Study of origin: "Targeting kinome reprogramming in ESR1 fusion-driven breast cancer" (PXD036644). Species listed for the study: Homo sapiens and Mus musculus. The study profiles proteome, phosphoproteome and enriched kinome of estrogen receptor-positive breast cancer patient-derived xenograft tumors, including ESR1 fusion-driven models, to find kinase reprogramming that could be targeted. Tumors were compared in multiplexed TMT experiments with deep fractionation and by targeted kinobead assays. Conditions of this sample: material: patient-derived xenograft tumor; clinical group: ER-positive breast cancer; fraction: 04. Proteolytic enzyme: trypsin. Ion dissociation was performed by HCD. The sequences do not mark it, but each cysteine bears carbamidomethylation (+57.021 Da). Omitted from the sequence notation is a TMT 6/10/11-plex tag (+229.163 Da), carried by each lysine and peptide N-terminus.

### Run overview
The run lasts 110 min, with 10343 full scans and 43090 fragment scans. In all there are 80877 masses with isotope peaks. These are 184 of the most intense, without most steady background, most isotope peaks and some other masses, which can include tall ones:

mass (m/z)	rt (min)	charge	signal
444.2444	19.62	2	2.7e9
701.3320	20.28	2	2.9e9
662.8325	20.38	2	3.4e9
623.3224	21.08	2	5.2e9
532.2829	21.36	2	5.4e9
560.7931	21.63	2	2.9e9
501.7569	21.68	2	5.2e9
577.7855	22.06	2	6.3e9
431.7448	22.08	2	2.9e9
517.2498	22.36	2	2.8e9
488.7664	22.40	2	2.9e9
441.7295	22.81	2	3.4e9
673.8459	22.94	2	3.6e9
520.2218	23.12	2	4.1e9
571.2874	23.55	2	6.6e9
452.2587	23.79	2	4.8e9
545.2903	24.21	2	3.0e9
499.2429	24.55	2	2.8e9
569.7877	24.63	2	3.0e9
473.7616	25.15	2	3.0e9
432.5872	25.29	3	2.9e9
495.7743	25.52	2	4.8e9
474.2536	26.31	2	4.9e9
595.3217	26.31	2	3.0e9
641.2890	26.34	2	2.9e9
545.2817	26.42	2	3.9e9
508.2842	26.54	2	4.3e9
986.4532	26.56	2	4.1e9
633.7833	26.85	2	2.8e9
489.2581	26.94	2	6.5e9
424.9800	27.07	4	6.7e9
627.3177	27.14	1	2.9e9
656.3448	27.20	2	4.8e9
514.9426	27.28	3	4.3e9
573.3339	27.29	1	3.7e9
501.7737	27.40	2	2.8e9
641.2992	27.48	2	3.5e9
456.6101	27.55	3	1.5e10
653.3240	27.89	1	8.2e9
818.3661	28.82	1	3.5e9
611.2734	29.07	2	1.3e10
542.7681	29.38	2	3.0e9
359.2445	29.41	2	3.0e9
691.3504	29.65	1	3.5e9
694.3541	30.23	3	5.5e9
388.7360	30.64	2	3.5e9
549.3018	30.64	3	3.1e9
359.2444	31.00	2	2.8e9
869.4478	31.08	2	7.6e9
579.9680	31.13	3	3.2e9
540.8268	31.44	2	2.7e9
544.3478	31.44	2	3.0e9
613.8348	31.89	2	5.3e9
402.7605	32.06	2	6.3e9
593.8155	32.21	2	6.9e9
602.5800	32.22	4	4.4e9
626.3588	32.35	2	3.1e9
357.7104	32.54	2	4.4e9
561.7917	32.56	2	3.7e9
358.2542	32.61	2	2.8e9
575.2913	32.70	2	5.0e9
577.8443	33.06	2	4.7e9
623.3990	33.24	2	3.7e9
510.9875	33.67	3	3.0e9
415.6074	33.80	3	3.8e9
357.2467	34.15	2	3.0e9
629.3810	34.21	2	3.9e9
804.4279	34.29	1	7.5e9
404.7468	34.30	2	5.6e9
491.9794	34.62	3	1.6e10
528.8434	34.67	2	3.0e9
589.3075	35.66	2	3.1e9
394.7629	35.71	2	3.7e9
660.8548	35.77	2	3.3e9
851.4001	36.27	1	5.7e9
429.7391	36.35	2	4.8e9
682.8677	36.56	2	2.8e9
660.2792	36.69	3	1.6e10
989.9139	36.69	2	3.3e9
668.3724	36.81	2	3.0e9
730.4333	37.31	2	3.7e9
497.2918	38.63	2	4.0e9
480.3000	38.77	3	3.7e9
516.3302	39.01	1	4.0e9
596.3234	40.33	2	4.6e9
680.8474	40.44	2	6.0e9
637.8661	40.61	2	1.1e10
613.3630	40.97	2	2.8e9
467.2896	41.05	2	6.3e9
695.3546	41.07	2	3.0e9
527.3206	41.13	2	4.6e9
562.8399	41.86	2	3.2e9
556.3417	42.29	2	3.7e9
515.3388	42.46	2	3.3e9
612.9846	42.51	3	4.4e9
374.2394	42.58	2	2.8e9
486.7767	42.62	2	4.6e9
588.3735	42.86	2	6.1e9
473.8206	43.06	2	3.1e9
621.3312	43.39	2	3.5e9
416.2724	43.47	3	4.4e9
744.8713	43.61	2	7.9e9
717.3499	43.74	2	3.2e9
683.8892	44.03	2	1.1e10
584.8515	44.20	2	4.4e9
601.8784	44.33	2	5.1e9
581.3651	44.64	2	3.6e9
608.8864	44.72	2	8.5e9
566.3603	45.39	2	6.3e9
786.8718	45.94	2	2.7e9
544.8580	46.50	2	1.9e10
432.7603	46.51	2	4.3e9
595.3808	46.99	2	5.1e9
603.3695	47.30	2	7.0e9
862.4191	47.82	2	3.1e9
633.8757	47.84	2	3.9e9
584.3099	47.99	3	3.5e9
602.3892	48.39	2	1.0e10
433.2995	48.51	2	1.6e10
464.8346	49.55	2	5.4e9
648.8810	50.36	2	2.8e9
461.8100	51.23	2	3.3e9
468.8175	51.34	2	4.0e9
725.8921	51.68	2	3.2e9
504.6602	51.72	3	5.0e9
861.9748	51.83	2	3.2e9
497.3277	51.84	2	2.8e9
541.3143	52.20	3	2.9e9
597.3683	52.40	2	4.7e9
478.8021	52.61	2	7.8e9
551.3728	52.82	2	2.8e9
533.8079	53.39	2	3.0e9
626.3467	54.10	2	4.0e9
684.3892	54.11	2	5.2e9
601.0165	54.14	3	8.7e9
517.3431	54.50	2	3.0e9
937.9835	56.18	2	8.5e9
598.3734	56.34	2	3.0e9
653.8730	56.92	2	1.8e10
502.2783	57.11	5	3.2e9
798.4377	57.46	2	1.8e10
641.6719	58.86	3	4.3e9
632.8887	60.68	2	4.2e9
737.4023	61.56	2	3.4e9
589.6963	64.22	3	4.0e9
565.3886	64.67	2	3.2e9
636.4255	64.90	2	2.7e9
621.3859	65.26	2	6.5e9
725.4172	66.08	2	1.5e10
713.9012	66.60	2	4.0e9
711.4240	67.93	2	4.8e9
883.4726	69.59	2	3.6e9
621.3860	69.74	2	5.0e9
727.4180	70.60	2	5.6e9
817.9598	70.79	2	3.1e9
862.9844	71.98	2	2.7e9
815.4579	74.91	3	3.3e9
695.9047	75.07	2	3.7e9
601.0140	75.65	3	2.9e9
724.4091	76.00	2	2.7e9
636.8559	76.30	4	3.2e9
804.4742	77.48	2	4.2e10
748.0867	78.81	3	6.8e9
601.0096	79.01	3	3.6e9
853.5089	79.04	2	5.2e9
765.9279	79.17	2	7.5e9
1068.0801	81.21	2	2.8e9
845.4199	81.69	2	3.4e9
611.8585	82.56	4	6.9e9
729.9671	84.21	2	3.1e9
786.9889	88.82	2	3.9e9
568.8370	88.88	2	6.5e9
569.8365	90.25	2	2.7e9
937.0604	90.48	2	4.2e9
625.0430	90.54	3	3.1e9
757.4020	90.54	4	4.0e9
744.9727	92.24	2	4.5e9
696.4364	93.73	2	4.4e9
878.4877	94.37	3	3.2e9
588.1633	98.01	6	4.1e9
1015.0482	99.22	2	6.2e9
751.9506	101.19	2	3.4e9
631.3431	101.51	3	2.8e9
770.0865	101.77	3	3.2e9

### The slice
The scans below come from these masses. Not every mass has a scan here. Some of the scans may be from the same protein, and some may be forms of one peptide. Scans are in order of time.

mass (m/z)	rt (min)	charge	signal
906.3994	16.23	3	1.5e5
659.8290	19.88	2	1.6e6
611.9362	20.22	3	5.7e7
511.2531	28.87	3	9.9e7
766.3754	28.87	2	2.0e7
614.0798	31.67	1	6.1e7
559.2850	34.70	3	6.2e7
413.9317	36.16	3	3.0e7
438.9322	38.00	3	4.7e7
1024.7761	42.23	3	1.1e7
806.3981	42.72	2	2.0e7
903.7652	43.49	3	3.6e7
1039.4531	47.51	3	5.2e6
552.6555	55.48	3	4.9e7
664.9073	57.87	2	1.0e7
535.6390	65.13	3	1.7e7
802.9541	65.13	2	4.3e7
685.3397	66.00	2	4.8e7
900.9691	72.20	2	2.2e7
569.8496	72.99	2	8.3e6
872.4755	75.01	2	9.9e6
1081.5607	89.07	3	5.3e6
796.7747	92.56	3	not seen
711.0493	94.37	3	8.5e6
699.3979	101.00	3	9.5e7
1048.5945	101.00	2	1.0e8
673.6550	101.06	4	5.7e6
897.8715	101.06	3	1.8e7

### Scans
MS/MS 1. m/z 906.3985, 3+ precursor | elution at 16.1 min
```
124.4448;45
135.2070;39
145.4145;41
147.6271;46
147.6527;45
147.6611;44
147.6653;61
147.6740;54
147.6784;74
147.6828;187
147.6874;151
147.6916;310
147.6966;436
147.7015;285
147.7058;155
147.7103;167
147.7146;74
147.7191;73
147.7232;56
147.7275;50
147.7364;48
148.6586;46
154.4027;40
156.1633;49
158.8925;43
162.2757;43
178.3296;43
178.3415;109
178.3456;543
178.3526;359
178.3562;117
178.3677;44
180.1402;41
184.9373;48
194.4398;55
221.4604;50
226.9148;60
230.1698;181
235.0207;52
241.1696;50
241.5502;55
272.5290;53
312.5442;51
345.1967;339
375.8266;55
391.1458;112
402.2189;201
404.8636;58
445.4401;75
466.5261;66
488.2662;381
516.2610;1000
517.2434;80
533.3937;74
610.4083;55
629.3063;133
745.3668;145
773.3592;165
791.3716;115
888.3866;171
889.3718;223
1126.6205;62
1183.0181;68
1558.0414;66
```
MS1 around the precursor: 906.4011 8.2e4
Interpreted peaks: -
Match: no reliable match

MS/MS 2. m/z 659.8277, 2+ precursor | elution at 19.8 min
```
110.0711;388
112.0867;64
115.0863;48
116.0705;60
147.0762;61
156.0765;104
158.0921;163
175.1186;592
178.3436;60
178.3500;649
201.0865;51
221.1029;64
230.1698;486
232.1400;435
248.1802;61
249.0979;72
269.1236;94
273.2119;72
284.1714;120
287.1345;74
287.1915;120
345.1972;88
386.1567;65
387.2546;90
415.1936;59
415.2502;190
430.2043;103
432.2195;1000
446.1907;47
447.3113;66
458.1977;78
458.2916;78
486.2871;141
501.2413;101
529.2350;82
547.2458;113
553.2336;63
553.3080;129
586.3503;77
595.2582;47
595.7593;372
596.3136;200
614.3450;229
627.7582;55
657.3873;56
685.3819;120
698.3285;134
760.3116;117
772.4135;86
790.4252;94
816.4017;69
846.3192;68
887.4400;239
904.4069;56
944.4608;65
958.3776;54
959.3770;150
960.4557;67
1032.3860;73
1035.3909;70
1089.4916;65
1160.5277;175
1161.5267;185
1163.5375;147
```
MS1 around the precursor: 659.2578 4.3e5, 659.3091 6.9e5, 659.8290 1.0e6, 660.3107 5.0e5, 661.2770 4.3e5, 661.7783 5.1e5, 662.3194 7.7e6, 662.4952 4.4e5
Interpreted peaks: 112.0867 -> immonium R-NH3, 158.0921 -> y_1-NH3+, 175.1186 -> y_1+, 230.1698 -> tag ion, 287.1345 -> y_2-NH3+, 287.1915 -> b_1+, 387.2546 -> a_2+, 415.1936 -> y_4-NH3+, 415.2502 -> b_2+, 432.2195 -> y_4+, 458.2916 -> a_3+, 486.2871 -> b_3+, 529.2350 -> y_5-H2O+, 547.2458 -> y_5+, 586.3503 -> a_4+, 614.3450 -> b_4+, 657.3873 -> a_5+, 685.3819 -> b_5+, 772.4135 -> b_6+, 887.4400 -> b_7+, 904.4069 -> y_9+, 944.4608 -> b_8+
Match: GQAQASN(deam)GAER
Conf.: confident, 99%
From: GRAM domain-containing protein 4 (GRAMD4, Q6IC98, Homo sapiens)

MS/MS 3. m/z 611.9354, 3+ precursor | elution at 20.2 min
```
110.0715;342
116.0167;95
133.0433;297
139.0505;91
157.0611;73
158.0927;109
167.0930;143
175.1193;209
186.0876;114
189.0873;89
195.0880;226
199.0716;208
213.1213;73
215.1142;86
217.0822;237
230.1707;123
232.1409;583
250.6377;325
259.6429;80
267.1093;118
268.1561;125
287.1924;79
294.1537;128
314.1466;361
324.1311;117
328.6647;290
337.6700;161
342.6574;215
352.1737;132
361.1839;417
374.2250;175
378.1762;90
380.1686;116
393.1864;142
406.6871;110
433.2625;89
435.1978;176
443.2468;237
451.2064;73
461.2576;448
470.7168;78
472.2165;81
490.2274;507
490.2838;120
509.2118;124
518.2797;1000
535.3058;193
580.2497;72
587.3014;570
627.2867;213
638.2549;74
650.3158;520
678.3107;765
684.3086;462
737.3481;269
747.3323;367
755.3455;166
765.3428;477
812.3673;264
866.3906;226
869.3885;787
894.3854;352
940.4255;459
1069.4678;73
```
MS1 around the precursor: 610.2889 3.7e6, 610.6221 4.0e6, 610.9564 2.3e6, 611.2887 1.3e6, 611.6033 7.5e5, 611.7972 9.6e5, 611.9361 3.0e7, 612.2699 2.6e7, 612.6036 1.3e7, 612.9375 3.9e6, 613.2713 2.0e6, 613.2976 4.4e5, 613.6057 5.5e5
Interpreted peaks: 110.0715 -> immonium H, 133.0433 -> immonium C(cam), 158.0927 -> y_1-NH3+, 167.0930 -> int GH-CO, 175.1193 -> y_1+, 186.0876 -> int AGG, 189.0873 -> int SE-CO, 195.0880 -> int GH, 199.0716 -> int SE-H2O, 215.1142 -> y_2-NH3+, 217.0822 -> int SE, 230.1707 -> tag ion, 232.1409 -> y_2+, 267.1093 -> int HE, 287.1924 -> b_1+, 314.1466 -> y_5++, 324.1311 -> int GHE, 342.6574 -> y_6++, 361.1839 -> y_3+, 374.2250 -> b_2+, 378.1762 -> y_7++, 406.6871 -> y_8++, 433.2625 -> a_3+, 435.1978 -> y_9++, 443.2468 -> b_3-H2O+, 461.2576 -> b_3+, 470.7168 -> y_10++, 472.2165 -> y_4-H2O+, 490.2274 -> y_4+, 490.2838 -> a_4+, 518.2797 -> b_4+, 627.2867 -> y_5+, 650.3158 -> a_5+, 678.3107 -> b_5+, 684.3086 -> y_6+, 737.3481 -> a_6+, 747.3323 -> b_6-H2O+, 755.3455 -> y_7+, 765.3428 -> b_6+, 812.3673 -> y_8+, 866.3906 -> a_7+, 869.3885 -> y_9+, 894.3854 -> b_7+, 940.4255 -> y_10+, 1069.4678 -> y_11+
Match: GSSGCSEAGGAGHEEGR
Conf.: confident, 99%
From: (E3-independent) E2 ubiquitin-conjugating enzyme (UBE2O, Q9C0C9, Homo sapiens)

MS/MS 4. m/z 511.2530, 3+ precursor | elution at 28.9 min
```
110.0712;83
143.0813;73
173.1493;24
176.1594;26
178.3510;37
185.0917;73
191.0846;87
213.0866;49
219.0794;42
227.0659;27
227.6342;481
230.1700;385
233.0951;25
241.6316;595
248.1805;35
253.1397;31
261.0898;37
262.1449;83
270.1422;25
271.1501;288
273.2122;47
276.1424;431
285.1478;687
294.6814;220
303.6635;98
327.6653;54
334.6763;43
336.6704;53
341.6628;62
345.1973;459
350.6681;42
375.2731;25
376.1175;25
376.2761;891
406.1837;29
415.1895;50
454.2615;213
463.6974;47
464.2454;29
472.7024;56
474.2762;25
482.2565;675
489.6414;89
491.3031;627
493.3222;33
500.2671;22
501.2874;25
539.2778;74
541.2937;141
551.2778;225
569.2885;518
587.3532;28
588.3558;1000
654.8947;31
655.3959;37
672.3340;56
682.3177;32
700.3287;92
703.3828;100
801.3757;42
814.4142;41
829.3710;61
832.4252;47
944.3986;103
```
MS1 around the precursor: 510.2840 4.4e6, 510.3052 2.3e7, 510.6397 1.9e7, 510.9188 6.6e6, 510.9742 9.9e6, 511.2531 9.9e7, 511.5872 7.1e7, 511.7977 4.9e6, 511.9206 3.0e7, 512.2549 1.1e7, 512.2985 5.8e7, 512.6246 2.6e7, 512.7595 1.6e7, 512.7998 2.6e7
Interpreted peaks: 110.0712 -> immonium H, 185.0917 -> int DP-CO, 191.0846 -> int SM-CO, 213.0866 -> int DP, 219.0794 -> int SM, 230.1700 -> tag ion, 233.0951 -> int ME-CO, 241.6316 -> b_2++, 261.0898 -> int ME, 276.1424 -> b_3-H2O++, 285.1478 -> b_3++, 294.6814 -> y_3++, 341.6628 -> b_4-H2O++, 345.1973 -> b_1+, 350.6681 -> b_4++, 376.1175 -> int MED, 376.2761 -> y_1+, 406.1837 -> b_5-H2O++, 415.1895 -> b_5++, 454.2615 -> a_2+, 463.6974 -> b_6-H2O++, 464.2454 -> b_2-H2O+, 472.7024 -> b_6++, 474.2762 -> y_2-NH3+, 482.2565 -> b_2+, 491.3031 -> y_2+, 541.2937 -> a_3+, 551.2778 -> b_3-H2O+, 569.2885 -> b_3+, 588.3558 -> y_3+, 672.3340 -> a_4+, 682.3177 -> b_4-H2O+, 700.3287 -> b_4+, 703.3828 -> y_4+, 801.3757 -> a_5+, 814.4142 -> y_5-H2O+, 829.3710 -> b_5+, 832.4252 -> y_5+, 944.3986 -> b_6+
Match: DHSMEDPDK
Conf.: confident, 99%
From: (E3-independent) E2 ubiquitin-conjugating enzyme (UBE2O, Q9C0C9, Homo sapiens)

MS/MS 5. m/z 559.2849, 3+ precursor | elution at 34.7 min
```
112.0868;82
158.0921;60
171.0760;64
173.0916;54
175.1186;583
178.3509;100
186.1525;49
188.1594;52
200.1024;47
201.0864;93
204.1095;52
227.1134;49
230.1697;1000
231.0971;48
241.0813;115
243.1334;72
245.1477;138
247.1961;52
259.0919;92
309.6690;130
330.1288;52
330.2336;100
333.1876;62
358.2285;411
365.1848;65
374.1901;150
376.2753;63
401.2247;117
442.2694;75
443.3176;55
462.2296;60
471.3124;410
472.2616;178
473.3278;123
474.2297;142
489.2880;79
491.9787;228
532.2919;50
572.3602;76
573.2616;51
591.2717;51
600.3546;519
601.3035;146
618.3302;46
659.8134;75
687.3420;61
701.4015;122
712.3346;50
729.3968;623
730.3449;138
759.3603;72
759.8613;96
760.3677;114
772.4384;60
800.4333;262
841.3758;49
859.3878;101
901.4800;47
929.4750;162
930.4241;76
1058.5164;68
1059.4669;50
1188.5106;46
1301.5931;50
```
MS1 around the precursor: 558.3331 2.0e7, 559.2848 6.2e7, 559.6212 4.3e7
Interpreted peaks: 112.0868 -> immonium R-NH3, 158.0921 -> y_1-NH3+, 173.0916 -> int EA-CO, 175.1186 -> y_1+, 201.0864 -> int EA, 230.1697 -> tag ion, 231.0971 -> int EE-CO, 241.0813 -> int EE-H2O, 243.1334 -> int LE, 259.0919 -> int EE, 330.1288 -> int EEA, 330.2336 -> a_1+, 358.2285 -> b_1+, 443.3176 -> a_2+, 471.3124 -> b_2+, 474.2297 -> y_7++, 572.3602 -> a_3+, 600.3546 -> b_3+, 659.8134 -> y_10++, 701.4015 -> a_4+, 729.3968 -> b_4+, 772.4384 -> a_5+, 800.4333 -> b_5+, 859.3878 -> y_6-NH3+, 930.4241 -> y_7-NH3+, 1059.4669 -> y_8-NH3+, 1188.5106 -> y_9-NH3+, 1301.5931 -> y_10-NH3+
Match: QLEEARQIHS(ph)R
Conf.: likely, 80%
Alternatives: none of these - unlikely, 20%
From: Pericentrin (PCNT, O95613, Homo sapiens), if the peptide is right

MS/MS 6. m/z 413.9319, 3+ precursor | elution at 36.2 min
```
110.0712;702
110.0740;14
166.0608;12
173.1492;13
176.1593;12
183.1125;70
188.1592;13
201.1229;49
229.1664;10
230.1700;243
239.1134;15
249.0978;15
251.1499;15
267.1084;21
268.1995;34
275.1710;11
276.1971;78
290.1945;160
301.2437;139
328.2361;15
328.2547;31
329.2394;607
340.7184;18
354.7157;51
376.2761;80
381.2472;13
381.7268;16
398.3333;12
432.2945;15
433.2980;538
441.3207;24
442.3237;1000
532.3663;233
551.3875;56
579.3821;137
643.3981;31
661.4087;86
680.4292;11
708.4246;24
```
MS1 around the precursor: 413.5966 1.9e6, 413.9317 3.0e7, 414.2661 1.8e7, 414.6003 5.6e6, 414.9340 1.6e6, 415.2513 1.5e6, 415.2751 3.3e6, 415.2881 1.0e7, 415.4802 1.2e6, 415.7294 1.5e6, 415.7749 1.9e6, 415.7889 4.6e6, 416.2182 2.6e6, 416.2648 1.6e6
Interpreted peaks: 110.0712 -> immonium H, 230.1700 -> tag ion, 239.1134 -> int HE-CO, 249.0978 -> int HE-H2O, 251.1499 -> int IH, 267.1084 -> int HE, 290.1945 -> b_3++, 301.2437 -> a_1+, 329.2394 -> b_1+, 354.7157 -> b_4++, 376.2761 -> y_1+, 433.2980 -> y_2+, 442.3237 -> b_2+, 532.3663 -> y_3+, 551.3875 -> a_3+, 579.3821 -> b_3+, 643.3981 -> y_4-H2O+, 661.4087 -> y_4+, 680.4292 -> a_4+, 708.4246 -> b_4+
Match: VIHEVGK
Conf.: confident, 99%
From: Ataxin-10 (Atxn10, P28658, Mus musculus)

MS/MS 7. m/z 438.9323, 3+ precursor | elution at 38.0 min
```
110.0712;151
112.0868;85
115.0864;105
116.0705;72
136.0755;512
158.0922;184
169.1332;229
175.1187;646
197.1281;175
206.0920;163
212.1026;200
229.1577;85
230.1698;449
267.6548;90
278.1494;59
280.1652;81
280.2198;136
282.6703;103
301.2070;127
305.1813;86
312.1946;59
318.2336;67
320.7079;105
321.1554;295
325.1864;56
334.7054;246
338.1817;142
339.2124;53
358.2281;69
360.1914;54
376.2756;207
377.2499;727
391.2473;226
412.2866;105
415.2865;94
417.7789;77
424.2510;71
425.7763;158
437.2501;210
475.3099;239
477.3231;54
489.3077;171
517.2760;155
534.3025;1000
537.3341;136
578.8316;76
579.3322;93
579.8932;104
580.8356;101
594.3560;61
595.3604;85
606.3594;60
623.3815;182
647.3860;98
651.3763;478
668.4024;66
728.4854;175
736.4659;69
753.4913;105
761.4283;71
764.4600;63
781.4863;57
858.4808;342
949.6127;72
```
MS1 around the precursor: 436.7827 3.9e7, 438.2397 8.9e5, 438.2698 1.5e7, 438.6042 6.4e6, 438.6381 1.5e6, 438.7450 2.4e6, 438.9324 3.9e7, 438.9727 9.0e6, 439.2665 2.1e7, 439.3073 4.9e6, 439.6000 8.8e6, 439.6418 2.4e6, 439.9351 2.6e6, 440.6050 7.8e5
Interpreted peaks: 112.0868 -> immonium R-NH3, 136.0755 -> immonium Y, 158.0922 -> y_1-NH3+, 169.1332 -> int PV-CO, 175.1187 -> y_1+, 197.1281 -> int PV, 212.1026 -> int PN, 229.1577 -> b_2++, 230.1698 -> tag ion, 267.6548 -> y_4++, 301.2070 -> b_1+, 321.1554 -> y_2-NH3+, 325.1864 -> int PNI, 334.7054 -> b_4++, 338.1817 -> y_2+, 360.1914 -> int PVY, 391.2473 -> b_5++, 437.2501 -> y_3+, 489.3077 -> b_7++, 517.2760 -> y_4-NH3+, 534.3025 -> y_4+, 537.3341 -> b_3-NH3+, 647.3860 -> y_5+, 651.3763 -> b_4-NH3+, 668.4024 -> b_4+, 753.4913 -> a_5+, 761.4283 -> y_6+, 764.4600 -> b_5-NH3+, 781.4863 -> b_5+, 858.4808 -> y_7+
Match: ARPNIPVYR
Conf.: confident, 99%
From: N-acetylgalactosamine-6-sulfatase (GALNS, P34059, Homo sapiens)

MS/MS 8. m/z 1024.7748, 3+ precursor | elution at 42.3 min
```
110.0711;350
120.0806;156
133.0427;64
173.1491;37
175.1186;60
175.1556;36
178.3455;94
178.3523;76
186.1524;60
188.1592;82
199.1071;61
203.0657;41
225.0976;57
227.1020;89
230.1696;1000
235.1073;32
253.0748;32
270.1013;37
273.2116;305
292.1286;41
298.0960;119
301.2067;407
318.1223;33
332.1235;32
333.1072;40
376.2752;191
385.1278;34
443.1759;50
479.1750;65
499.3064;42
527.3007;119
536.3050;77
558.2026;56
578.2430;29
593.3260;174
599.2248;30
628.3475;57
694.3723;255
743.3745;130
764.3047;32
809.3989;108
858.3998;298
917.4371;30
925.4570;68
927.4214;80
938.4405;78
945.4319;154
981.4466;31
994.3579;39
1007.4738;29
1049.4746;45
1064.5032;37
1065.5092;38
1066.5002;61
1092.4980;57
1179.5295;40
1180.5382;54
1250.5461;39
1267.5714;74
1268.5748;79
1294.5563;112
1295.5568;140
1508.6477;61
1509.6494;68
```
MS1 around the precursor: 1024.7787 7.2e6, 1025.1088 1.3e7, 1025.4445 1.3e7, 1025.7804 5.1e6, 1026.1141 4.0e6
Interpreted peaks: 110.0711 -> immonium H, 120.0806 -> immonium F, 133.0427 -> immonium C(cam), 199.1071 -> int PE-CO, 203.0657 -> int DS, 225.0976 -> int HS, 227.1020 -> int PE, 230.1696 -> tag ion, 235.1073 -> int SF, 270.1013 -> int CH-CO, 273.2116 -> a_1+, 298.0960 -> int CH, 301.2067 -> b_1+, 376.2752 -> y_1+, 385.1278 -> int CHS, 443.1759 -> int PETD, 499.3064 -> a_3+, 527.3007 -> b_3+, 536.3050 -> y_2+, 558.2026 -> int PETDD, 593.3260 -> y_3+, 628.3475 -> b_4+, 694.3723 -> y_4+, 743.3745 -> b_5+, 809.3989 -> y_5+, 858.3998 -> b_6+, 917.4371 -> a_7+, 927.4214 -> b_7-H2O+, 938.4405 -> y_6+, 945.4319 -> b_7+, 1049.4746 -> y_7-NH3+, 1064.5032 -> a_8+, 1065.5092 -> a_8+ isotope, 1066.5002 -> y_7+, 1092.4980 -> b_8+, 1179.5295 -> b_9+, 1180.5382 -> y_8+, 1250.5461 -> y_9-NH3+, 1267.5714 -> y_9+, 1268.5748 -> y_9+ isotope, 1294.5563 -> b_10+, 1295.5568 -> b_10+ isotope, 1508.6477 -> b_12+, 1509.6494 -> b_12+ isotope
Match: APETDDSFSDVDCHSNQEDTGCK
Conf.: confident, 99%
From: Protein PMS2CL (PMS2CL, Q68D20, Homo sapiens)

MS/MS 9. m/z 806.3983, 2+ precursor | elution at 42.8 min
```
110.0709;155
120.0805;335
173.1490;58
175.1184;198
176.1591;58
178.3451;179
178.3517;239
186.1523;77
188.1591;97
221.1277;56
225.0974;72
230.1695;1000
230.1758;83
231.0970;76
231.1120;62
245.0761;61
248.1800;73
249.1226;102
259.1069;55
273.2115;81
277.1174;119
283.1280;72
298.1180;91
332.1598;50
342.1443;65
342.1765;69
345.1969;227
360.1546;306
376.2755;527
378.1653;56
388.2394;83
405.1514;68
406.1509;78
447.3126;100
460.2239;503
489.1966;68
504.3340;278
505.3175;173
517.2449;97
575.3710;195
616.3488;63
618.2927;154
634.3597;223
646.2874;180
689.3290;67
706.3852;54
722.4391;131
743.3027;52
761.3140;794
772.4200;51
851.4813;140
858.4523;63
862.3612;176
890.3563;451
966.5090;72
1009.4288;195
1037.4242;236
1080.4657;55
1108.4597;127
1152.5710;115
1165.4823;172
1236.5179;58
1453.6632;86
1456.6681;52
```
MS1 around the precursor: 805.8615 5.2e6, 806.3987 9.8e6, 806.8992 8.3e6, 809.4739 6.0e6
Interpreted peaks: 120.0805 -> immonium F, 230.1695 -> tag ion, 245.0761 -> int ED, 249.1226 -> int EF-CO, 259.1069 -> int EF-H2O, 277.1174 -> int EF, 345.1969 -> b_1+, 376.2755 -> y_1+, 447.3126 -> y_2+, 460.2239 -> b_2+, 504.3340 -> y_3+, 517.2449 -> b_3+, 575.3710 -> y_4+, 618.2927 -> a_4+, 646.2874 -> b_4+, 722.4391 -> y_5+, 743.3027 -> b_5-H2O+, 761.3140 -> b_5+, 851.4813 -> y_6+, 862.3612 -> a_6+, 890.3563 -> b_6+, 966.5090 -> y_7+, 1009.4288 -> a_7+, 1037.4242 -> b_7+, 1080.4657 -> a_8+, 1108.4597 -> b_8+, 1152.5710 -> y_9+, 1165.4823 -> b_9+, 1236.5179 -> b_10+
Match: DDGEDEFAGAK
Conf.: confident, 99%
From: Cell cycle and apoptosis regulator protein 2 (Ccar2, Q8VDP4, Mus musculus)

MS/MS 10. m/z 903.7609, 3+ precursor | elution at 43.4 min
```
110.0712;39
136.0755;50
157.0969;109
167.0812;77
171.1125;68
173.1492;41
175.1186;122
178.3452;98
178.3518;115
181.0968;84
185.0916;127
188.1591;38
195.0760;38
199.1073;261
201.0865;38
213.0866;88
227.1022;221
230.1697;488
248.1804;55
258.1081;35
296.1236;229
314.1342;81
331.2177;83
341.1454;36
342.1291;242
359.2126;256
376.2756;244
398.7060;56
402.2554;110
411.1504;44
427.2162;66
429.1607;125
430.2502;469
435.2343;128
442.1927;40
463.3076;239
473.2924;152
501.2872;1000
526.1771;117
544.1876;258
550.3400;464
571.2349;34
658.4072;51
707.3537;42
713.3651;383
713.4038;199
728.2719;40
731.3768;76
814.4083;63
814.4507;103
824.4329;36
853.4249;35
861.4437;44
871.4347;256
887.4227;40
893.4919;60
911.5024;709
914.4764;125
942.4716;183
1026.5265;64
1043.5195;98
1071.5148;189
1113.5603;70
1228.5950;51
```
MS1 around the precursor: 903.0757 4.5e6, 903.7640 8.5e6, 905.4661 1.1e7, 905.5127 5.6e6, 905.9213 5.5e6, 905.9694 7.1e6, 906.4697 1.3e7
Interpreted peaks: 136.0755 -> immonium Y, 157.0969 -> int PS-CO, 167.0812 -> int PS-H2O, 171.1125 -> int PT-CO, 181.0968 -> int PT-H2O, 185.0916 -> int PS, 199.1073 -> int PT, 201.0865 -> int AE, 213.0866 -> int PD, 227.1022 -> int EP, 230.1697 -> tag ion, 258.1081 -> int GAE, 296.1236 -> int PDT-H2O, 314.1342 -> int PDT, 331.2177 -> a_1+, 342.1291 -> int PED, 359.2126 -> b_1+, 376.2756 -> y_1+, 402.2554 -> a_2+, 429.1607 -> int SPED, 430.2502 -> b_2+, 442.1927 -> int PDTGA, 463.3076 -> y_2+, 473.2924 -> a_3+, 501.2872 -> b_3+, 544.1876 -> int PEDSD, 550.3400 -> y_3+, 571.2349 -> int PDTGAE, 713.3651 -> b_5+, 713.4038 -> y_4+, 814.4083 -> b_6+, 814.4507 -> y_5+, 853.4249 -> b_7-H2O+, 871.4347 -> b_7+, 893.4919 -> y_6-H2O+, 911.5024 -> y_6+, 914.4764 -> a_8+, 942.4716 -> b_8+, 1026.5265 -> y_7+, 1043.5195 -> a_9+, 1071.5148 -> b_9+, 1113.5603 -> y_8+, 1228.5950 -> y_9+
Match: EAAPDTGAEPSPEDSDPTYSSK
Conf.: confident, 99%
From: Cell cycle and apoptosis regulator protein 2 (Ccar2, Q8VDP4, Mus musculus)

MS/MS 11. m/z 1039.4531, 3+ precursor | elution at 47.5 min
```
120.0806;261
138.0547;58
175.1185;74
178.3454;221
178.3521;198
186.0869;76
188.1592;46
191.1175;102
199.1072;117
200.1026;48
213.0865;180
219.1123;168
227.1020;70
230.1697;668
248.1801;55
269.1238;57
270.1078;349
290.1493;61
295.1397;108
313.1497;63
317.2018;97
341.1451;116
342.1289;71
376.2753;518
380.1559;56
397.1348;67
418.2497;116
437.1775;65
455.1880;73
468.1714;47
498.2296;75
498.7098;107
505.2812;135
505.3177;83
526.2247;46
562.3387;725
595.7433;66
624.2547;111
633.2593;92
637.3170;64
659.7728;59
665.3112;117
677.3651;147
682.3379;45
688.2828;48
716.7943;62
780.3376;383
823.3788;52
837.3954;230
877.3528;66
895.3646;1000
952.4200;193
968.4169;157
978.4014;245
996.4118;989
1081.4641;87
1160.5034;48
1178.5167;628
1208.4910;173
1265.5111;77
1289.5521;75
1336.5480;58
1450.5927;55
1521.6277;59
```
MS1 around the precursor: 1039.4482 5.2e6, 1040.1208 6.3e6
Interpreted peaks: 120.0806 -> immonium F, 186.0869 -> int GAG, 191.1175 -> int AF-CO, 199.1072 -> int TP, 200.1026 -> int AQ, 213.0865 -> int PD, 219.1123 -> int AF, 227.1020 -> int PE, 230.1697 -> tag ion, 270.1078 -> int PDG, 290.1493 -> int AFA, 317.2018 -> b_1+, 341.1451 -> int PDGA, 342.1289 -> int PED, 376.2753 -> y_1+, 418.2497 -> b_2+, 455.1880 -> int PDGAGG, 505.2812 -> b_3+, 505.3177 -> y_2+, 562.3387 -> y_3+, 637.3170 -> a_4+, 665.3112 -> b_4+, 677.3651 -> y_4+, 780.3376 -> b_5+, 837.3954 -> y_5+, 877.3528 -> b_6-H2O+, 895.3646 -> b_6+, 952.4200 -> y_6+, 968.4169 -> a_7+, 978.4014 -> b_7-H2O+, 996.4118 -> b_7+, 1081.4641 -> y_7+, 1160.5034 -> y_8-H2O+, 1178.5167 -> y_8+, 1208.4910 -> b_9+, 1265.5111 -> b_10+, 1289.5521 -> y_9-NH3+, 1336.5480 -> b_11+, 1450.5927 -> b_13+, 1521.6277 -> b_14+
Match: STSCDDTPDGAGGAFAAQPEDCDGEK
Conf.: confident, 99%
From: Pericentrin (PCNT, O95613, Homo sapiens)

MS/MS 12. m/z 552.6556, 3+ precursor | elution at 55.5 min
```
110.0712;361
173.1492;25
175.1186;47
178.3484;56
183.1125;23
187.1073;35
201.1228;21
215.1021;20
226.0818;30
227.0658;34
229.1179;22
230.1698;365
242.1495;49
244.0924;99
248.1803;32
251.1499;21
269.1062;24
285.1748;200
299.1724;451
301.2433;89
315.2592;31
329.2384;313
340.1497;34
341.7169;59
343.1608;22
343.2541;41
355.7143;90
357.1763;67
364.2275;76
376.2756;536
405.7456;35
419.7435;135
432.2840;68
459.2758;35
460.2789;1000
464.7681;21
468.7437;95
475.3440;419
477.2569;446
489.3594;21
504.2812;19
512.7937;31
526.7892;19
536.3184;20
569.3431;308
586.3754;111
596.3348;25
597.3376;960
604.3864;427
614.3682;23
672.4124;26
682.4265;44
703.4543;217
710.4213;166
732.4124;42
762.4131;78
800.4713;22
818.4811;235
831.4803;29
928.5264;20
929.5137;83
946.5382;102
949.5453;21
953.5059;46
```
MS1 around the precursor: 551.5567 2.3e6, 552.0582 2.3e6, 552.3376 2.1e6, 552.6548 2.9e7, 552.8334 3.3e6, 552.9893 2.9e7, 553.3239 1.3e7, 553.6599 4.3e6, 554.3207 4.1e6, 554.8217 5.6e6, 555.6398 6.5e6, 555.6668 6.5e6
Interpreted peaks: 110.0712 -> immonium H, 187.1073 -> int DV-CO, 201.1228 -> int VE-CO, 215.1021 -> int DV, 229.1179 -> int VE, 230.1698 -> tag ion, 242.1495 -> int LQ, 244.0924 -> int QD, 251.1499 -> int HL, 269.1062 -> int MH, 299.1724 -> b_3++, 301.2433 -> a_1+, 329.2384 -> b_1+, 343.1608 -> int QDV, 355.7143 -> b_4++, 357.1763 -> int LQD, 376.2756 -> y_1+, 419.7435 -> b_5++, 432.2840 -> a_2+, 460.2789 -> b_2+, 464.7681 -> y_6-H2O++, 468.7437 -> b_6-NH3++, 475.3440 -> y_2+, 477.2569 -> b_6++, 526.7892 -> b_7++, 569.3431 -> a_3+, 586.3754 -> y_3-H2O+, 597.3376 -> b_3+, 604.3864 -> y_3+, 682.4265 -> a_4+, 703.4543 -> y_4+, 710.4213 -> b_4+, 800.4713 -> y_5-H2O+, 818.4811 -> y_5+, 928.5264 -> y_6-H2O+, 929.5137 -> y_6-NH3+, 946.5382 -> y_6+, 953.5059 -> b_6+
Match: VMHLQDVEVK
Conf.: confident, 99%
From: E3 ubiquitin-protein ligase TRIM4 (TRIM4, Q9C037, Homo sapiens)

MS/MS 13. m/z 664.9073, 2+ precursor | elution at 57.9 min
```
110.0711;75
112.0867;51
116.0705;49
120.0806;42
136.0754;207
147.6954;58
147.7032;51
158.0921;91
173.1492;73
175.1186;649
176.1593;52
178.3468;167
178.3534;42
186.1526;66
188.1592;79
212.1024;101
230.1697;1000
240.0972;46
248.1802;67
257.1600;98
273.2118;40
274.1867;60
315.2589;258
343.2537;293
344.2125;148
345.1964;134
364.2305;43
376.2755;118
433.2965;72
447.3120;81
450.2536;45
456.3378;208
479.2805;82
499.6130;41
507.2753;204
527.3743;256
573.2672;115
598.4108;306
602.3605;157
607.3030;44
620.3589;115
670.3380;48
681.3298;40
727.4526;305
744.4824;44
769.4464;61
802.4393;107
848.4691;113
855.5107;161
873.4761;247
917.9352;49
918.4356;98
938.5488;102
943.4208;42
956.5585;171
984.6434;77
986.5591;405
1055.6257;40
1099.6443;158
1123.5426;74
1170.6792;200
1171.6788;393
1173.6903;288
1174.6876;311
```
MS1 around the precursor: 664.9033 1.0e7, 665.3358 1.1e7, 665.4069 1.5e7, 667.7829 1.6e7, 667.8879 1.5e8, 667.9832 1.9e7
Interpreted peaks: 112.0867 -> immonium R-NH3, 158.0921 -> y_1-NH3+, 175.1186 -> y_1+, 230.1697 -> tag ion, 257.1600 -> y_2-NH3+, 274.1867 -> y_2+, 315.2589 -> a_1+, 343.2537 -> b_1+, 456.3378 -> b_2+, 527.3743 -> b_3+, 598.4108 -> b_4+, 602.3605 -> y_5+, 727.4526 -> b_5+, 802.4393 -> y_7+, 855.5107 -> b_6+, 873.4761 -> y_8+, 938.5488 -> b_7-H2O+, 956.5585 -> b_7+, 986.5591 -> y_9+, 1055.6257 -> b_8+
Match: LLAAEQTVVR
Conf.: confident, 99%
From: Pericentrin (PCNT, O95613, Homo sapiens)

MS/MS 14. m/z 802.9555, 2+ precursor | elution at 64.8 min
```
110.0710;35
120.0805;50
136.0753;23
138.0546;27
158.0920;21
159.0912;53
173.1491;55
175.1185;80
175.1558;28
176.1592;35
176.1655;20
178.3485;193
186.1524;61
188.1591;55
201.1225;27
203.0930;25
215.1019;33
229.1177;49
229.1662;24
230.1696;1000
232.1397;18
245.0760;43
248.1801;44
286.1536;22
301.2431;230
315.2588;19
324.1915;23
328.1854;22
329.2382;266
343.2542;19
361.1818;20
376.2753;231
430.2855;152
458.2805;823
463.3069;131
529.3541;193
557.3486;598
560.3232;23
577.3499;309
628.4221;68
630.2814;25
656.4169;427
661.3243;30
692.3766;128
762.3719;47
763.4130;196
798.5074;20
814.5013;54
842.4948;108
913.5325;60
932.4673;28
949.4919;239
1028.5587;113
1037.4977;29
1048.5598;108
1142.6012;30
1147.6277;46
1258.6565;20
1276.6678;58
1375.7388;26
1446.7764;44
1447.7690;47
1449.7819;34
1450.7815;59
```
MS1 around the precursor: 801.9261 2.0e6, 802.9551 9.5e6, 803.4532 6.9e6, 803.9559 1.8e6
Interpreted peaks: 159.0912 -> immonium W, 201.1225 -> int EV-CO, 229.1177 -> int EV, 230.1696 -> tag ion, 286.1536 -> int VW, 301.2431 -> a_1+, 328.1854 -> int EVV, 329.2382 -> b_1+, 376.2753 -> y_1+, 430.2855 -> a_2+, 458.2805 -> b_2+, 463.3069 -> y_2+, 529.3541 -> a_3+, 557.3486 -> b_3+, 560.3232 -> y_3-NH3+, 577.3499 -> y_3+, 628.4221 -> a_4+, 656.4169 -> b_4+, 692.3766 -> y_4+, 763.4130 -> y_5+, 814.5013 -> a_5+, 842.4948 -> b_5+, 913.5325 -> b_6+, 932.4673 -> y_6-NH3+, 949.4919 -> y_6+, 1028.5587 -> b_7+, 1048.5598 -> y_7+, 1142.6012 -> b_8+, 1147.6277 -> y_8+, 1258.6565 -> y_9-H2O+, 1276.6678 -> y_9+
Match: VEVVWADNSK
Conf.: confident, 99%
From: (E3-independent) E2 ubiquitin-conjugating enzyme (UBE2O, Q9C0C9, Homo sapiens)

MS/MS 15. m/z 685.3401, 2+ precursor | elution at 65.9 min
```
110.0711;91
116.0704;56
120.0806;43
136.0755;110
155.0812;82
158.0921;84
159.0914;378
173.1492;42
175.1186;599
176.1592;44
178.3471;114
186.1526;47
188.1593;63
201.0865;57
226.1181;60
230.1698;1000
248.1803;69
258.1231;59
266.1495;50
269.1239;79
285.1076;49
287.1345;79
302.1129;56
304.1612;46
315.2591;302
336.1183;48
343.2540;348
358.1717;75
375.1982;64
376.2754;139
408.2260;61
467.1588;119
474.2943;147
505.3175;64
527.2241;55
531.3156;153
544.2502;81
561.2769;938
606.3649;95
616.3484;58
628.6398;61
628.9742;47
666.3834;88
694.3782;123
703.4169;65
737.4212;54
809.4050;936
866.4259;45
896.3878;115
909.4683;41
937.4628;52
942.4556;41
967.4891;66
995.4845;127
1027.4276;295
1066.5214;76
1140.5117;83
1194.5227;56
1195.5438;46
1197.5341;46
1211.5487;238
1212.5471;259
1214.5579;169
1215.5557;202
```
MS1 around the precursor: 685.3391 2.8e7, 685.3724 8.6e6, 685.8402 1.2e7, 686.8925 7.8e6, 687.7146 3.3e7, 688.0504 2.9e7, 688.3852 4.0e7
Interpreted peaks: 136.0755 -> immonium Y, 158.0921 -> y_1-NH3+, 159.0914 -> immonium W, 175.1186 -> y_1+, 201.0865 -> int AE, 230.1698 -> tag ion, 258.1231 -> int WA, 287.1345 -> y_2-NH3+, 302.1129 -> int DW, 304.1612 -> y_2+, 315.2591 -> a_1+, 336.1183 -> int GYD, 343.2540 -> b_1+, 358.1717 -> y_3-NH3+, 375.1982 -> y_3+, 467.1588 -> int MGYD, 474.2943 -> b_2+, 531.3156 -> b_3+, 544.2502 -> y_4-NH3+, 561.2769 -> y_4+, 666.3834 -> a_4+, 694.3782 -> b_4+, 809.4050 -> b_5+, 896.3878 -> y_7+, 967.4891 -> a_6+, 995.4845 -> b_6+, 1027.4276 -> y_8+, 1066.5214 -> b_7+
Match: IMGYDWAER
Conf.: confident, 99%
From: Probable arginine--tRNA ligase, mitochondrial (RARS2, Q5T160, Homo sapiens)

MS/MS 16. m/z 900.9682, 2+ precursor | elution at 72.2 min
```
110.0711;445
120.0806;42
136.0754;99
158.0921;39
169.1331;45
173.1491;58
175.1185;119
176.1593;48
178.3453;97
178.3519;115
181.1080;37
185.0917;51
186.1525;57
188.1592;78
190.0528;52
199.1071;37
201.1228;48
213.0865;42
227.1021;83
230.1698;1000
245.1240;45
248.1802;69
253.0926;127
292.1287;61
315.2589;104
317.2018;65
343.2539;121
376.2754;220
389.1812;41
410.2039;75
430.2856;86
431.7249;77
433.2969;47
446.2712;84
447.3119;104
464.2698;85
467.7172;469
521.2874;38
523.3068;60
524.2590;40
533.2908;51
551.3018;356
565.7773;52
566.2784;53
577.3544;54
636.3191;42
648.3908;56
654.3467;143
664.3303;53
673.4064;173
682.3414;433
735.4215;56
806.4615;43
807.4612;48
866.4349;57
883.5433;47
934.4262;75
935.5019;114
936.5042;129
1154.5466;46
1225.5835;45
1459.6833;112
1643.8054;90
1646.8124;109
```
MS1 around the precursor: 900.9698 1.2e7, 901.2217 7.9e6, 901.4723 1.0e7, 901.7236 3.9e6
Interpreted peaks: 120.0806 -> immonium F, 136.0754 -> immonium Y, 158.0921 -> y_1-NH3+, 175.1185 -> y_1+, 230.1698 -> tag ion, 245.1240 -> y_2-NH3+, 315.2589 -> a_1+, 343.2539 -> b_1+, 430.2856 -> b_2+, 446.2712 -> y_4+, 577.3544 -> b_3+, 648.3908 -> b_4+, 735.4215 -> b_5+, 806.4615 -> b_6+, 866.4349 -> y_7+, 935.5019 -> b_7+, 936.5042 -> b_7+ isotope
Match: LSFASAEYQEALSR
Conf.: confident, 99%
From: N-acetylgalactosamine-6-sulfatase (GALNS, P34059, Homo sapiens)

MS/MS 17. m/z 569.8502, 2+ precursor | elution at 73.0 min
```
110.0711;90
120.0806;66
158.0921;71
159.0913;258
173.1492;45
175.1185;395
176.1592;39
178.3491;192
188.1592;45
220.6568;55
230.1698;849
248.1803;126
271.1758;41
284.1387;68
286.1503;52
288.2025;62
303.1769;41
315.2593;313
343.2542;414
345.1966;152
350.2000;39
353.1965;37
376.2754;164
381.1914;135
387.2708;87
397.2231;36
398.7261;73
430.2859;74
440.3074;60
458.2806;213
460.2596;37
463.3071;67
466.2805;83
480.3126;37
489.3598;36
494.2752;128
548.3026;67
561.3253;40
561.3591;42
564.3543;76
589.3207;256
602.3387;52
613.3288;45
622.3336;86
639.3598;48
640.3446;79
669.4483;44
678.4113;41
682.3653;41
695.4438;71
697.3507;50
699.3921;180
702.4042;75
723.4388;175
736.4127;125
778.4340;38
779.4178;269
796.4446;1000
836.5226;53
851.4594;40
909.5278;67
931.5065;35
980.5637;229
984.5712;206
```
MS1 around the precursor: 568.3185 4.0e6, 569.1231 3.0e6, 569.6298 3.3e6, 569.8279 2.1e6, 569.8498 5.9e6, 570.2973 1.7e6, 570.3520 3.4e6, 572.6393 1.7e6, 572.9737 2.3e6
Interpreted peaks: 158.0921 -> y_1-NH3+, 159.0913 -> immonium W, 175.1185 -> y_1+, 230.1698 -> tag ion, 284.1387 -> int PW, 286.1503 -> y_2-NH3+, 303.1769 -> y_2+, 315.2593 -> a_1+, 343.2542 -> b_1+, 350.2000 -> y_5++, 381.1914 -> int PPW, 397.2231 -> int PWL, 398.7261 -> y_6++, 440.3074 -> b_2+, 494.2752 -> int PPWL, 602.3387 -> y_4+, 622.3336 -> int PPWLQ, 682.3653 -> y_5-NH3+, 695.4438 -> a_4+, 699.3921 -> y_5+, 723.4388 -> b_4+, 779.4178 -> y_6-NH3+, 796.4446 -> y_6+, 836.5226 -> b_5+
Match: LPPWLQR
Conf.: confident, 98%
From: Probable RNA/DNA demethylase ALKBH6 (ALKBH6, Q3KRA9, Homo sapiens)

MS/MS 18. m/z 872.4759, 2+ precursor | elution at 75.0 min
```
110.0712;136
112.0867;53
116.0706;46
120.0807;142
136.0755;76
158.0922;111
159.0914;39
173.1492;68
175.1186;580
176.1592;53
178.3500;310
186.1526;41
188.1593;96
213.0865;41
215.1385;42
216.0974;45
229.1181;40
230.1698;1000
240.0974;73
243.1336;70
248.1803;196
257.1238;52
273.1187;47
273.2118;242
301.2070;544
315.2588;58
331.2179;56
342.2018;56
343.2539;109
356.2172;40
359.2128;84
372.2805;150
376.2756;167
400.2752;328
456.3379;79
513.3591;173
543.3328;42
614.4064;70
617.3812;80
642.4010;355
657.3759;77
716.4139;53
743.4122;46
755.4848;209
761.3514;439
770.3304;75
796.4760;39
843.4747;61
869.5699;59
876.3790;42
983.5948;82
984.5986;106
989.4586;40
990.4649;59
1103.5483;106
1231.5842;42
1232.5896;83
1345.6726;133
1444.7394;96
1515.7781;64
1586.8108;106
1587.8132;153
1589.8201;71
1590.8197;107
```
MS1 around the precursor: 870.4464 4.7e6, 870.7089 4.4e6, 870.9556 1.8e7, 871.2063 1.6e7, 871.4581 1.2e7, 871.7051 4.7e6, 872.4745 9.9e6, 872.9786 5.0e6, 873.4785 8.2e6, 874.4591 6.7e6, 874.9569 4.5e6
Interpreted peaks: 112.0867 -> immonium R-NH3, 158.0922 -> y_1-NH3+, 175.1186 -> y_1+, 215.1385 -> int LE-CO, 216.0974 -> int SQ, 229.1181 -> int ID, 230.1698 -> tag ion, 243.1336 -> int LE, 257.1238 -> int QQ, 273.1187 -> y_2-NH3+, 273.2118 -> a_1+, 301.2070 -> b_1+, 342.2018 -> int VLE, 356.2172 -> int LEL, 372.2805 -> a_2+, 400.2752 -> b_2+, 513.3591 -> b_3+, 614.4064 -> a_4+, 642.4010 -> b_4+, 755.4848 -> b_5+, 761.3514 -> y_6+, 876.3790 -> y_7+, 983.5948 -> b_7+, 989.4586 -> y_8+, 1231.5842 -> y_10+
Match: AVLELIDSQQQDR
Conf.: confident, 99%
From: Nucleoporin NUP188 (NUP188, Q5SRE5, Homo sapiens)

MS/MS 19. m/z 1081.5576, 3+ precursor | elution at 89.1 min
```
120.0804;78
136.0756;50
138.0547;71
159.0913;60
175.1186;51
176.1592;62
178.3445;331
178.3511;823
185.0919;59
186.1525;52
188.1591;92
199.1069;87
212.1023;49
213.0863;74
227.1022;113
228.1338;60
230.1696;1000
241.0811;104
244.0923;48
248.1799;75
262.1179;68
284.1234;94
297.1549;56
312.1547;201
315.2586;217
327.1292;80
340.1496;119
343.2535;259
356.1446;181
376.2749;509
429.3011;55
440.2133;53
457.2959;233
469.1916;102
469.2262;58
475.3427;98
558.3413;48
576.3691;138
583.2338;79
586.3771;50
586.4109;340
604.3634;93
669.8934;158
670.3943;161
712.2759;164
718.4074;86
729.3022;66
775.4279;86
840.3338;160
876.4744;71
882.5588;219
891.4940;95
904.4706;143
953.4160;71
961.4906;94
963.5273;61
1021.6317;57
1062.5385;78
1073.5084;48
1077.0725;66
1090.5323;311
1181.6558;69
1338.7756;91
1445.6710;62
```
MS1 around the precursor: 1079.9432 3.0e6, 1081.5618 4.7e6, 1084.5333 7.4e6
Interpreted peaks: 120.0804 -> immonium F, 159.0913 -> immonium W, 230.1696 -> tag ion, 244.0923 -> int GEG, 284.1234 -> int GEP, 297.1549 -> int PAQ, 315.2586 -> a_1+, 343.2535 -> b_1+, 356.1446 -> int EPE, 376.2749 -> y_1+, 429.3011 -> a_2+, 457.2959 -> b_2+, 469.2262 -> int PEEL, 576.3691 -> a_3+, 586.4109 -> y_3+, 604.3634 -> b_3+, 669.8934 -> y_9++, 670.3943 -> y_9++ isotope, 718.4074 -> b_4+, 775.4279 -> b_5+, 876.4744 -> a_6+, 882.5588 -> y_6+, 904.4706 -> b_6+, 961.4906 -> b_7+, 963.5273 -> y_14++, 1021.6317 -> y_7-NH3+, 1062.5385 -> a_8+, 1073.5084 -> b_8-NH3+, 1090.5323 -> b_8+, 1338.7756 -> y_9+, 1445.6710 -> b_11+
Match: LNFNGEGEPEELMVDNWRPAQPLK with an M+1 precursor
Conf.: probable, 85%
Alternatives: none of these - unlikely, 15%
From: Carbonic anhydrase 2 (CA2, P00918, Homo sapiens)

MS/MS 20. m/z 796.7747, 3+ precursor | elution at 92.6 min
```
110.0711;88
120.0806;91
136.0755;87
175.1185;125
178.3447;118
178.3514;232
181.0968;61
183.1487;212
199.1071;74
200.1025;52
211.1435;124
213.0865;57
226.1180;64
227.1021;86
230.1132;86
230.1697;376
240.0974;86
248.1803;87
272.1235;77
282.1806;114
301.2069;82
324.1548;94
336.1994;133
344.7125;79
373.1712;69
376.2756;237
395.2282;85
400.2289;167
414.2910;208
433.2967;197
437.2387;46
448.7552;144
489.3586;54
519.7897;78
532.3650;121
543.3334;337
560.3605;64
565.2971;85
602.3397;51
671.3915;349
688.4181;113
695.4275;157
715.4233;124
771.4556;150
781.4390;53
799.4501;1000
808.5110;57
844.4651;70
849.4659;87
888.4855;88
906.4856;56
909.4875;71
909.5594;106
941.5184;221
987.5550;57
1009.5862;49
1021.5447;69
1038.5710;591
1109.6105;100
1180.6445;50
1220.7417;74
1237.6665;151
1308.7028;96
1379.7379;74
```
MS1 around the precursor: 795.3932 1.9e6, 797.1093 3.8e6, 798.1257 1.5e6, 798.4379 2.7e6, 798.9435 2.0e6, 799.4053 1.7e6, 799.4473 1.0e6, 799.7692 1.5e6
Interpreted peaks: 175.1185 -> y_1+, 183.1487 -> int PL-CO, 199.1071 -> int PE-CO, 200.1025 -> int AAG, 211.1435 -> int PL, 226.1180 -> int QP, 227.1021 -> int PE, 230.1697 -> tag ion, 282.1806 -> int PLA, 301.2069 -> b_1+, 324.1548 -> int PPE, 414.2910 -> b_2+, 437.2387 -> int PPEL, 519.7897 -> y_8++, 543.3334 -> b_3+, 565.2971 -> int PPELQ, 602.3397 -> y_4+, 671.3915 -> b_4+, 715.4233 -> y_5+, 771.4556 -> a_5+, 781.4390 -> b_5-H2O+, 799.4501 -> b_5+, 844.4651 -> y_6+, 941.5184 -> y_7+, 1009.5862 -> b_7+, 1021.5447 -> y_8-NH3+, 1038.5710 -> y_8+, 1109.6105 -> y_9+, 1180.6445 -> y_10+, 1237.6665 -> y_11+, 1308.7028 -> y_12+, 1379.7379 -> y_13+
Match: ALEQQPLAAGAAPPELQWLR
Conf.: confident, 99%
From: Pericentrin (PCNT, O95613, Homo sapiens)

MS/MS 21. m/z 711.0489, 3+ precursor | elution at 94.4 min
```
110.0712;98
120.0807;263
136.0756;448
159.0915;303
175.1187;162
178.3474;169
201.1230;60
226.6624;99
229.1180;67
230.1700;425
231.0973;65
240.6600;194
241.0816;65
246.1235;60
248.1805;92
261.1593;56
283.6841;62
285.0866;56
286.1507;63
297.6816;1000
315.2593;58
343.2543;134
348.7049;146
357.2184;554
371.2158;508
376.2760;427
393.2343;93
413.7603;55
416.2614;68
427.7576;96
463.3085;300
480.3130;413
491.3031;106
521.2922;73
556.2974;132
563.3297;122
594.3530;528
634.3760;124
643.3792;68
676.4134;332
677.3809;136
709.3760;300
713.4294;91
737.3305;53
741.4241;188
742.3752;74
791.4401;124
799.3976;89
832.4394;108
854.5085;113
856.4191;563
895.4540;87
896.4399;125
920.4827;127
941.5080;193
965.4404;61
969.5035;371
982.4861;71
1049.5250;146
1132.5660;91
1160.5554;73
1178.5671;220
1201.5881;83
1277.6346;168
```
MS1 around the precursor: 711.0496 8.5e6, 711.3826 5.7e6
Interpreted peaks: 110.0712 -> immonium H, 120.0807 -> immonium F, 175.1187 -> y_1+, 201.1230 -> int VE-CO, 229.1180 -> int VE, 230.1700 -> tag ion, 240.6600 -> b_2++, 261.1593 -> int FL, 286.1507 -> y_2-NH3+, 297.6816 -> b_3++, 315.2593 -> a_1+, 343.2543 -> b_1+, 371.2158 -> b_4++, 416.2614 -> y_3+, 427.7576 -> b_5++, 480.3130 -> b_2+, 563.3297 -> y_4+, 594.3530 -> b_3+, 676.4134 -> y_5+, 713.4294 -> a_4+, 741.4241 -> b_4+, 791.4401 -> y_6+, 854.5085 -> b_5+, 920.4827 -> y_7+, 1049.5250 -> y_8+, 1160.5554 -> y_9-H2O+, 1178.5671 -> y_9+, 1277.6346 -> y_10+
Match: LHNFLVEEEDLFLQR
Conf.: confident, 99%
From: E3 ubiquitin-protein ligase TRIM4 (TRIM4, Q9C037, Homo sapiens)

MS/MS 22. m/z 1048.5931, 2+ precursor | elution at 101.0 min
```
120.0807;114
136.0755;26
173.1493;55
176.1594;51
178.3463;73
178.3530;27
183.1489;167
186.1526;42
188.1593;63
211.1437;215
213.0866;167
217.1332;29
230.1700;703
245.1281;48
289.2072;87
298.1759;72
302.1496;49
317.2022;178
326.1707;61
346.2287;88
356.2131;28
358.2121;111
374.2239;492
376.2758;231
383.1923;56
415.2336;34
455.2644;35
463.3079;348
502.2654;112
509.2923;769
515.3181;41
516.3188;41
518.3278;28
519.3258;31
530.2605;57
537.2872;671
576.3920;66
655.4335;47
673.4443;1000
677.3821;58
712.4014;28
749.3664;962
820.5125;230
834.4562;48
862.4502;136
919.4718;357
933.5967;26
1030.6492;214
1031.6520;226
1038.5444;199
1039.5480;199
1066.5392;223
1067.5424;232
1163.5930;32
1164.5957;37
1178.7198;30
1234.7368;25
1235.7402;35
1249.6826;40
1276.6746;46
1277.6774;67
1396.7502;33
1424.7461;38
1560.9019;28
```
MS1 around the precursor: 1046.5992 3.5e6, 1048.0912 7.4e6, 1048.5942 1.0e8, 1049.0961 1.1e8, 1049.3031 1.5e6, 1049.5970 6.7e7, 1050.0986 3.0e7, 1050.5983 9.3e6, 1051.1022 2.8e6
Interpreted peaks: 120.0807 -> immonium F, 136.0755 -> immonium Y, 183.1489 -> int PL-CO, 211.1437 -> int PL, 213.0866 -> int PD, 217.1332 -> int FP-CO, 230.1700 -> tag ion, 245.1281 -> int FP, 289.2072 -> a_1+, 298.1759 -> int PLS, 302.1496 -> int GFP, 317.2022 -> b_1+, 326.1707 -> int PDI, 346.2287 -> a_2+, 356.2131 -> b_2-H2O+, 358.2121 -> int FPL, 374.2239 -> b_2+, 376.2758 -> y_1+, 383.1923 -> int PDIG, 415.2336 -> int IGFP, 455.2644 -> int PLFP, 463.3079 -> y_2+, 509.2923 -> a_3+, 530.2605 -> int PDIGF, 537.2872 -> b_3+, 576.3920 -> y_3+, 655.4335 -> y_4-H2O+, 673.4443 -> y_4+, 749.3664 -> b_5+, 820.5125 -> y_5+, 834.4562 -> a_6+, 862.4502 -> b_6+, 919.4718 -> b_7+, 933.5967 -> y_6+, 1030.6492 -> y_7+, 1031.6520 -> y_7+ isotope, 1038.5444 -> a_8+, 1039.5480 -> a_8+ isotope, 1066.5392 -> b_8+, 1067.5424 -> b_8+ isotope, 1163.5930 -> b_9+, 1164.5957 -> b_9+ isotope, 1234.7368 -> y_9+, 1235.7402 -> y_9+ isotope, 1276.6746 -> b_10+, 1277.6774 -> b_10+ isotope
Match: SGYPDIGFPLFPLSK
Conf.: confident, 99%
From: (E3-independent) E2 ubiquitin-conjugating enzyme (UBE2O, Q9C0C9, Homo sapiens)

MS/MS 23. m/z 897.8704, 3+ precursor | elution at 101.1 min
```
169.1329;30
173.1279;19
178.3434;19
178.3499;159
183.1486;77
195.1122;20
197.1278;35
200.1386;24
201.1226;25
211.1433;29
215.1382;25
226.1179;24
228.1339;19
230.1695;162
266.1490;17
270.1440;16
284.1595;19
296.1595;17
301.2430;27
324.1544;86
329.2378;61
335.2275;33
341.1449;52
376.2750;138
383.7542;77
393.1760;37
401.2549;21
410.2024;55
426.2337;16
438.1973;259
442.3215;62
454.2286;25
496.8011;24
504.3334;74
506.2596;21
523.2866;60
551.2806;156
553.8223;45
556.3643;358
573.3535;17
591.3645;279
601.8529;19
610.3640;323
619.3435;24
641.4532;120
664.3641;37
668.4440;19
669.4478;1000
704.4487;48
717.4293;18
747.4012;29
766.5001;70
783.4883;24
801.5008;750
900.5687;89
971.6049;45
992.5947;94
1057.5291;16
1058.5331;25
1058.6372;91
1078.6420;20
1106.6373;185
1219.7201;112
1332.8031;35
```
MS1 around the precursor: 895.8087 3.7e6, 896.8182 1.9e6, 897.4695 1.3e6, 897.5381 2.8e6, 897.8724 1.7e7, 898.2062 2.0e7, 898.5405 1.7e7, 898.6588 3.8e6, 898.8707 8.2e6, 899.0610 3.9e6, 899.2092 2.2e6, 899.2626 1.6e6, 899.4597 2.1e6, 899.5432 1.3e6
Interpreted peaks: 169.1329 -> int VP-CO, 173.1279 -> int SI-CO, 183.1486 -> int LP-CO, 195.1122 -> int PP, 197.1278 -> int VP, 200.1386 -> int LN-CO, 201.1226 -> int SI, 211.1433 -> int LP, 215.1382 -> int IT, 228.1339 -> int LN, 230.1695 -> tag ion, 301.2430 -> a_1+, 324.1544 -> int PPE, 329.2378 -> b_1+, 341.1449 -> int PEN, 376.2750 -> y_1+, 401.2549 -> y_5++, 426.2337 -> int PISQ, 438.1973 -> int PPEN, 442.3215 -> b_2+, 454.2286 -> int PENL, 504.3334 -> y_2+, 551.2806 -> int PPENL, 556.3643 -> b_3+, 573.3535 -> y_3-H2O+, 591.3645 -> y_3+, 641.4532 -> a_4+, 664.3641 -> int PPENLI, 669.4478 -> b_4+, 704.4487 -> y_4+, 766.5001 -> b_5+, 783.4883 -> y_5-H2O+, 801.5008 -> y_5+, 900.5687 -> y_6+, 971.6049 -> y_7+, 992.5947 -> b_7+, 1058.6372 -> y_8+, 1078.6420 -> a_8+, 1106.6373 -> b_8+, 1219.7201 -> b_9+, 1332.8031 -> b_10+
Match: VLNLPPENLITSISAVPISQK
Conf.: confident, 99%
From: Probable arginine--tRNA ligase, mitochondrial (RARS2, Q5T160, Homo sapiens)

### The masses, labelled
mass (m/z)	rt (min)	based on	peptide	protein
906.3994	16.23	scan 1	unknown	-
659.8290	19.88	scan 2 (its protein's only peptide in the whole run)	GQAQASN(deam)GAER	GRAMD4 (rests on one peptide)
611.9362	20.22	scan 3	GSSGCSEAGGAGHEEGR	UBE2O
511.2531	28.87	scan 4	DHSMEDPDK	UBE2O
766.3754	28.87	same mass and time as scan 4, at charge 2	DHSMEDPDK	UBE2O
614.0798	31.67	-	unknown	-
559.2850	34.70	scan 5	QLEEARQIHS(ph)R (uncertain)	PCNT, if the peptide is right
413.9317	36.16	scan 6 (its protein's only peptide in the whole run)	VIHEVGK	Atxn10 (rests on one peptide)
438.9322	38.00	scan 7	ARPNIPVYR	GALNS
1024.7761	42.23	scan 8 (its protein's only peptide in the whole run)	APETDDSFSDVDCHSNQEDTGCK	PMS2CL (rests on one peptide)
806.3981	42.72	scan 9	DDGEDEFAGAK	Ccar2
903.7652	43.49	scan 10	EAAPDTGAEPSPEDSDPTYSSK	Ccar2
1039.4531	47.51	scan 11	STSCDDTPDGAGGAFAAQPEDCDGEK	PCNT
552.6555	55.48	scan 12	VMHLQDVEVK	TRIM4
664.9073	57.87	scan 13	LLAAEQTVVR	PCNT
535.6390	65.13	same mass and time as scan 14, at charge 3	VEVVWADNSK	UBE2O
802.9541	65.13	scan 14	VEVVWADNSK	UBE2O
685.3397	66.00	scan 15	IMGYDWAER	RARS2
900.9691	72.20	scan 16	LSFASAEYQEALSR	GALNS
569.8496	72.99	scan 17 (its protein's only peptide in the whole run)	LPPWLQR	ALKBH6 (rests on one peptide)
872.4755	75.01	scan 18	AVLELIDSQQQDR	NUP188
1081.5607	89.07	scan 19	LNFNGEGEPEELMVDNWRPAQPLK with an M+1 precursor	CA2
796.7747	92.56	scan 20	ALEQQPLAAGAAPPELQWLR	PCNT
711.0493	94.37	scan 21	LHNFLVEEEDLFLQR	TRIM4
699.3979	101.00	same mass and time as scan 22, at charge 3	SGYPDIGFPLFPLSK	UBE2O
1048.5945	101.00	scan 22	SGYPDIGFPLFPLSK	UBE2O
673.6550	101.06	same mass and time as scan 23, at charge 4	VLNLPPENLITSISAVPISQK	RARS2
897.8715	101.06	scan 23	VLNLPPENLITSISAVPISQK	RARS2

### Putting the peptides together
- Scans 3, 4, 14 and 22: 4 peptides of (E3-independent) E2 ubiquitin-conjugating enzyme (UBE2O, Q9C0C9, Homo sapiens). These scans cover residues 97-113, 409-417, 690-699 and 1249-1263 of its 1292 residues.
- Scans 7 and 16: 2 peptides of N-acetylgalactosamine-6-sulfatase (GALNS, P34059, Homo sapiens). These scans cover residues 174-182 and 454-467 of its 522 residues.
- Scans 9 and 10: 2 peptides of Cell cycle and apoptosis regulator protein 2 (Ccar2, Q8VDP4, Mus musculus). These scans cover residues 288-309 and 656-666 of its 922 residues.
- Scans 11, 13 and 20: 3 peptides of Pericentrin (PCNT, O95613, Homo sapiens). These scans cover residues 72-97, 1904-1923 and 2598-2607 of its 3336 residues. Scan 5 may belong here too.
- Scans 12 and 21: 2 peptides of E3 ubiquitin-protein ligase TRIM4 (TRIM4, Q9C037, Homo sapiens). These scans cover residues 174-183 and 206-220 of its 500 residues.
- Scans 15 and 23: 2 peptides of Probable arginine--tRNA ligase, mitochondrial (RARS2, Q5T160, Homo sapiens). These scans cover residues 16-36 and 363-371 of its 578 residues.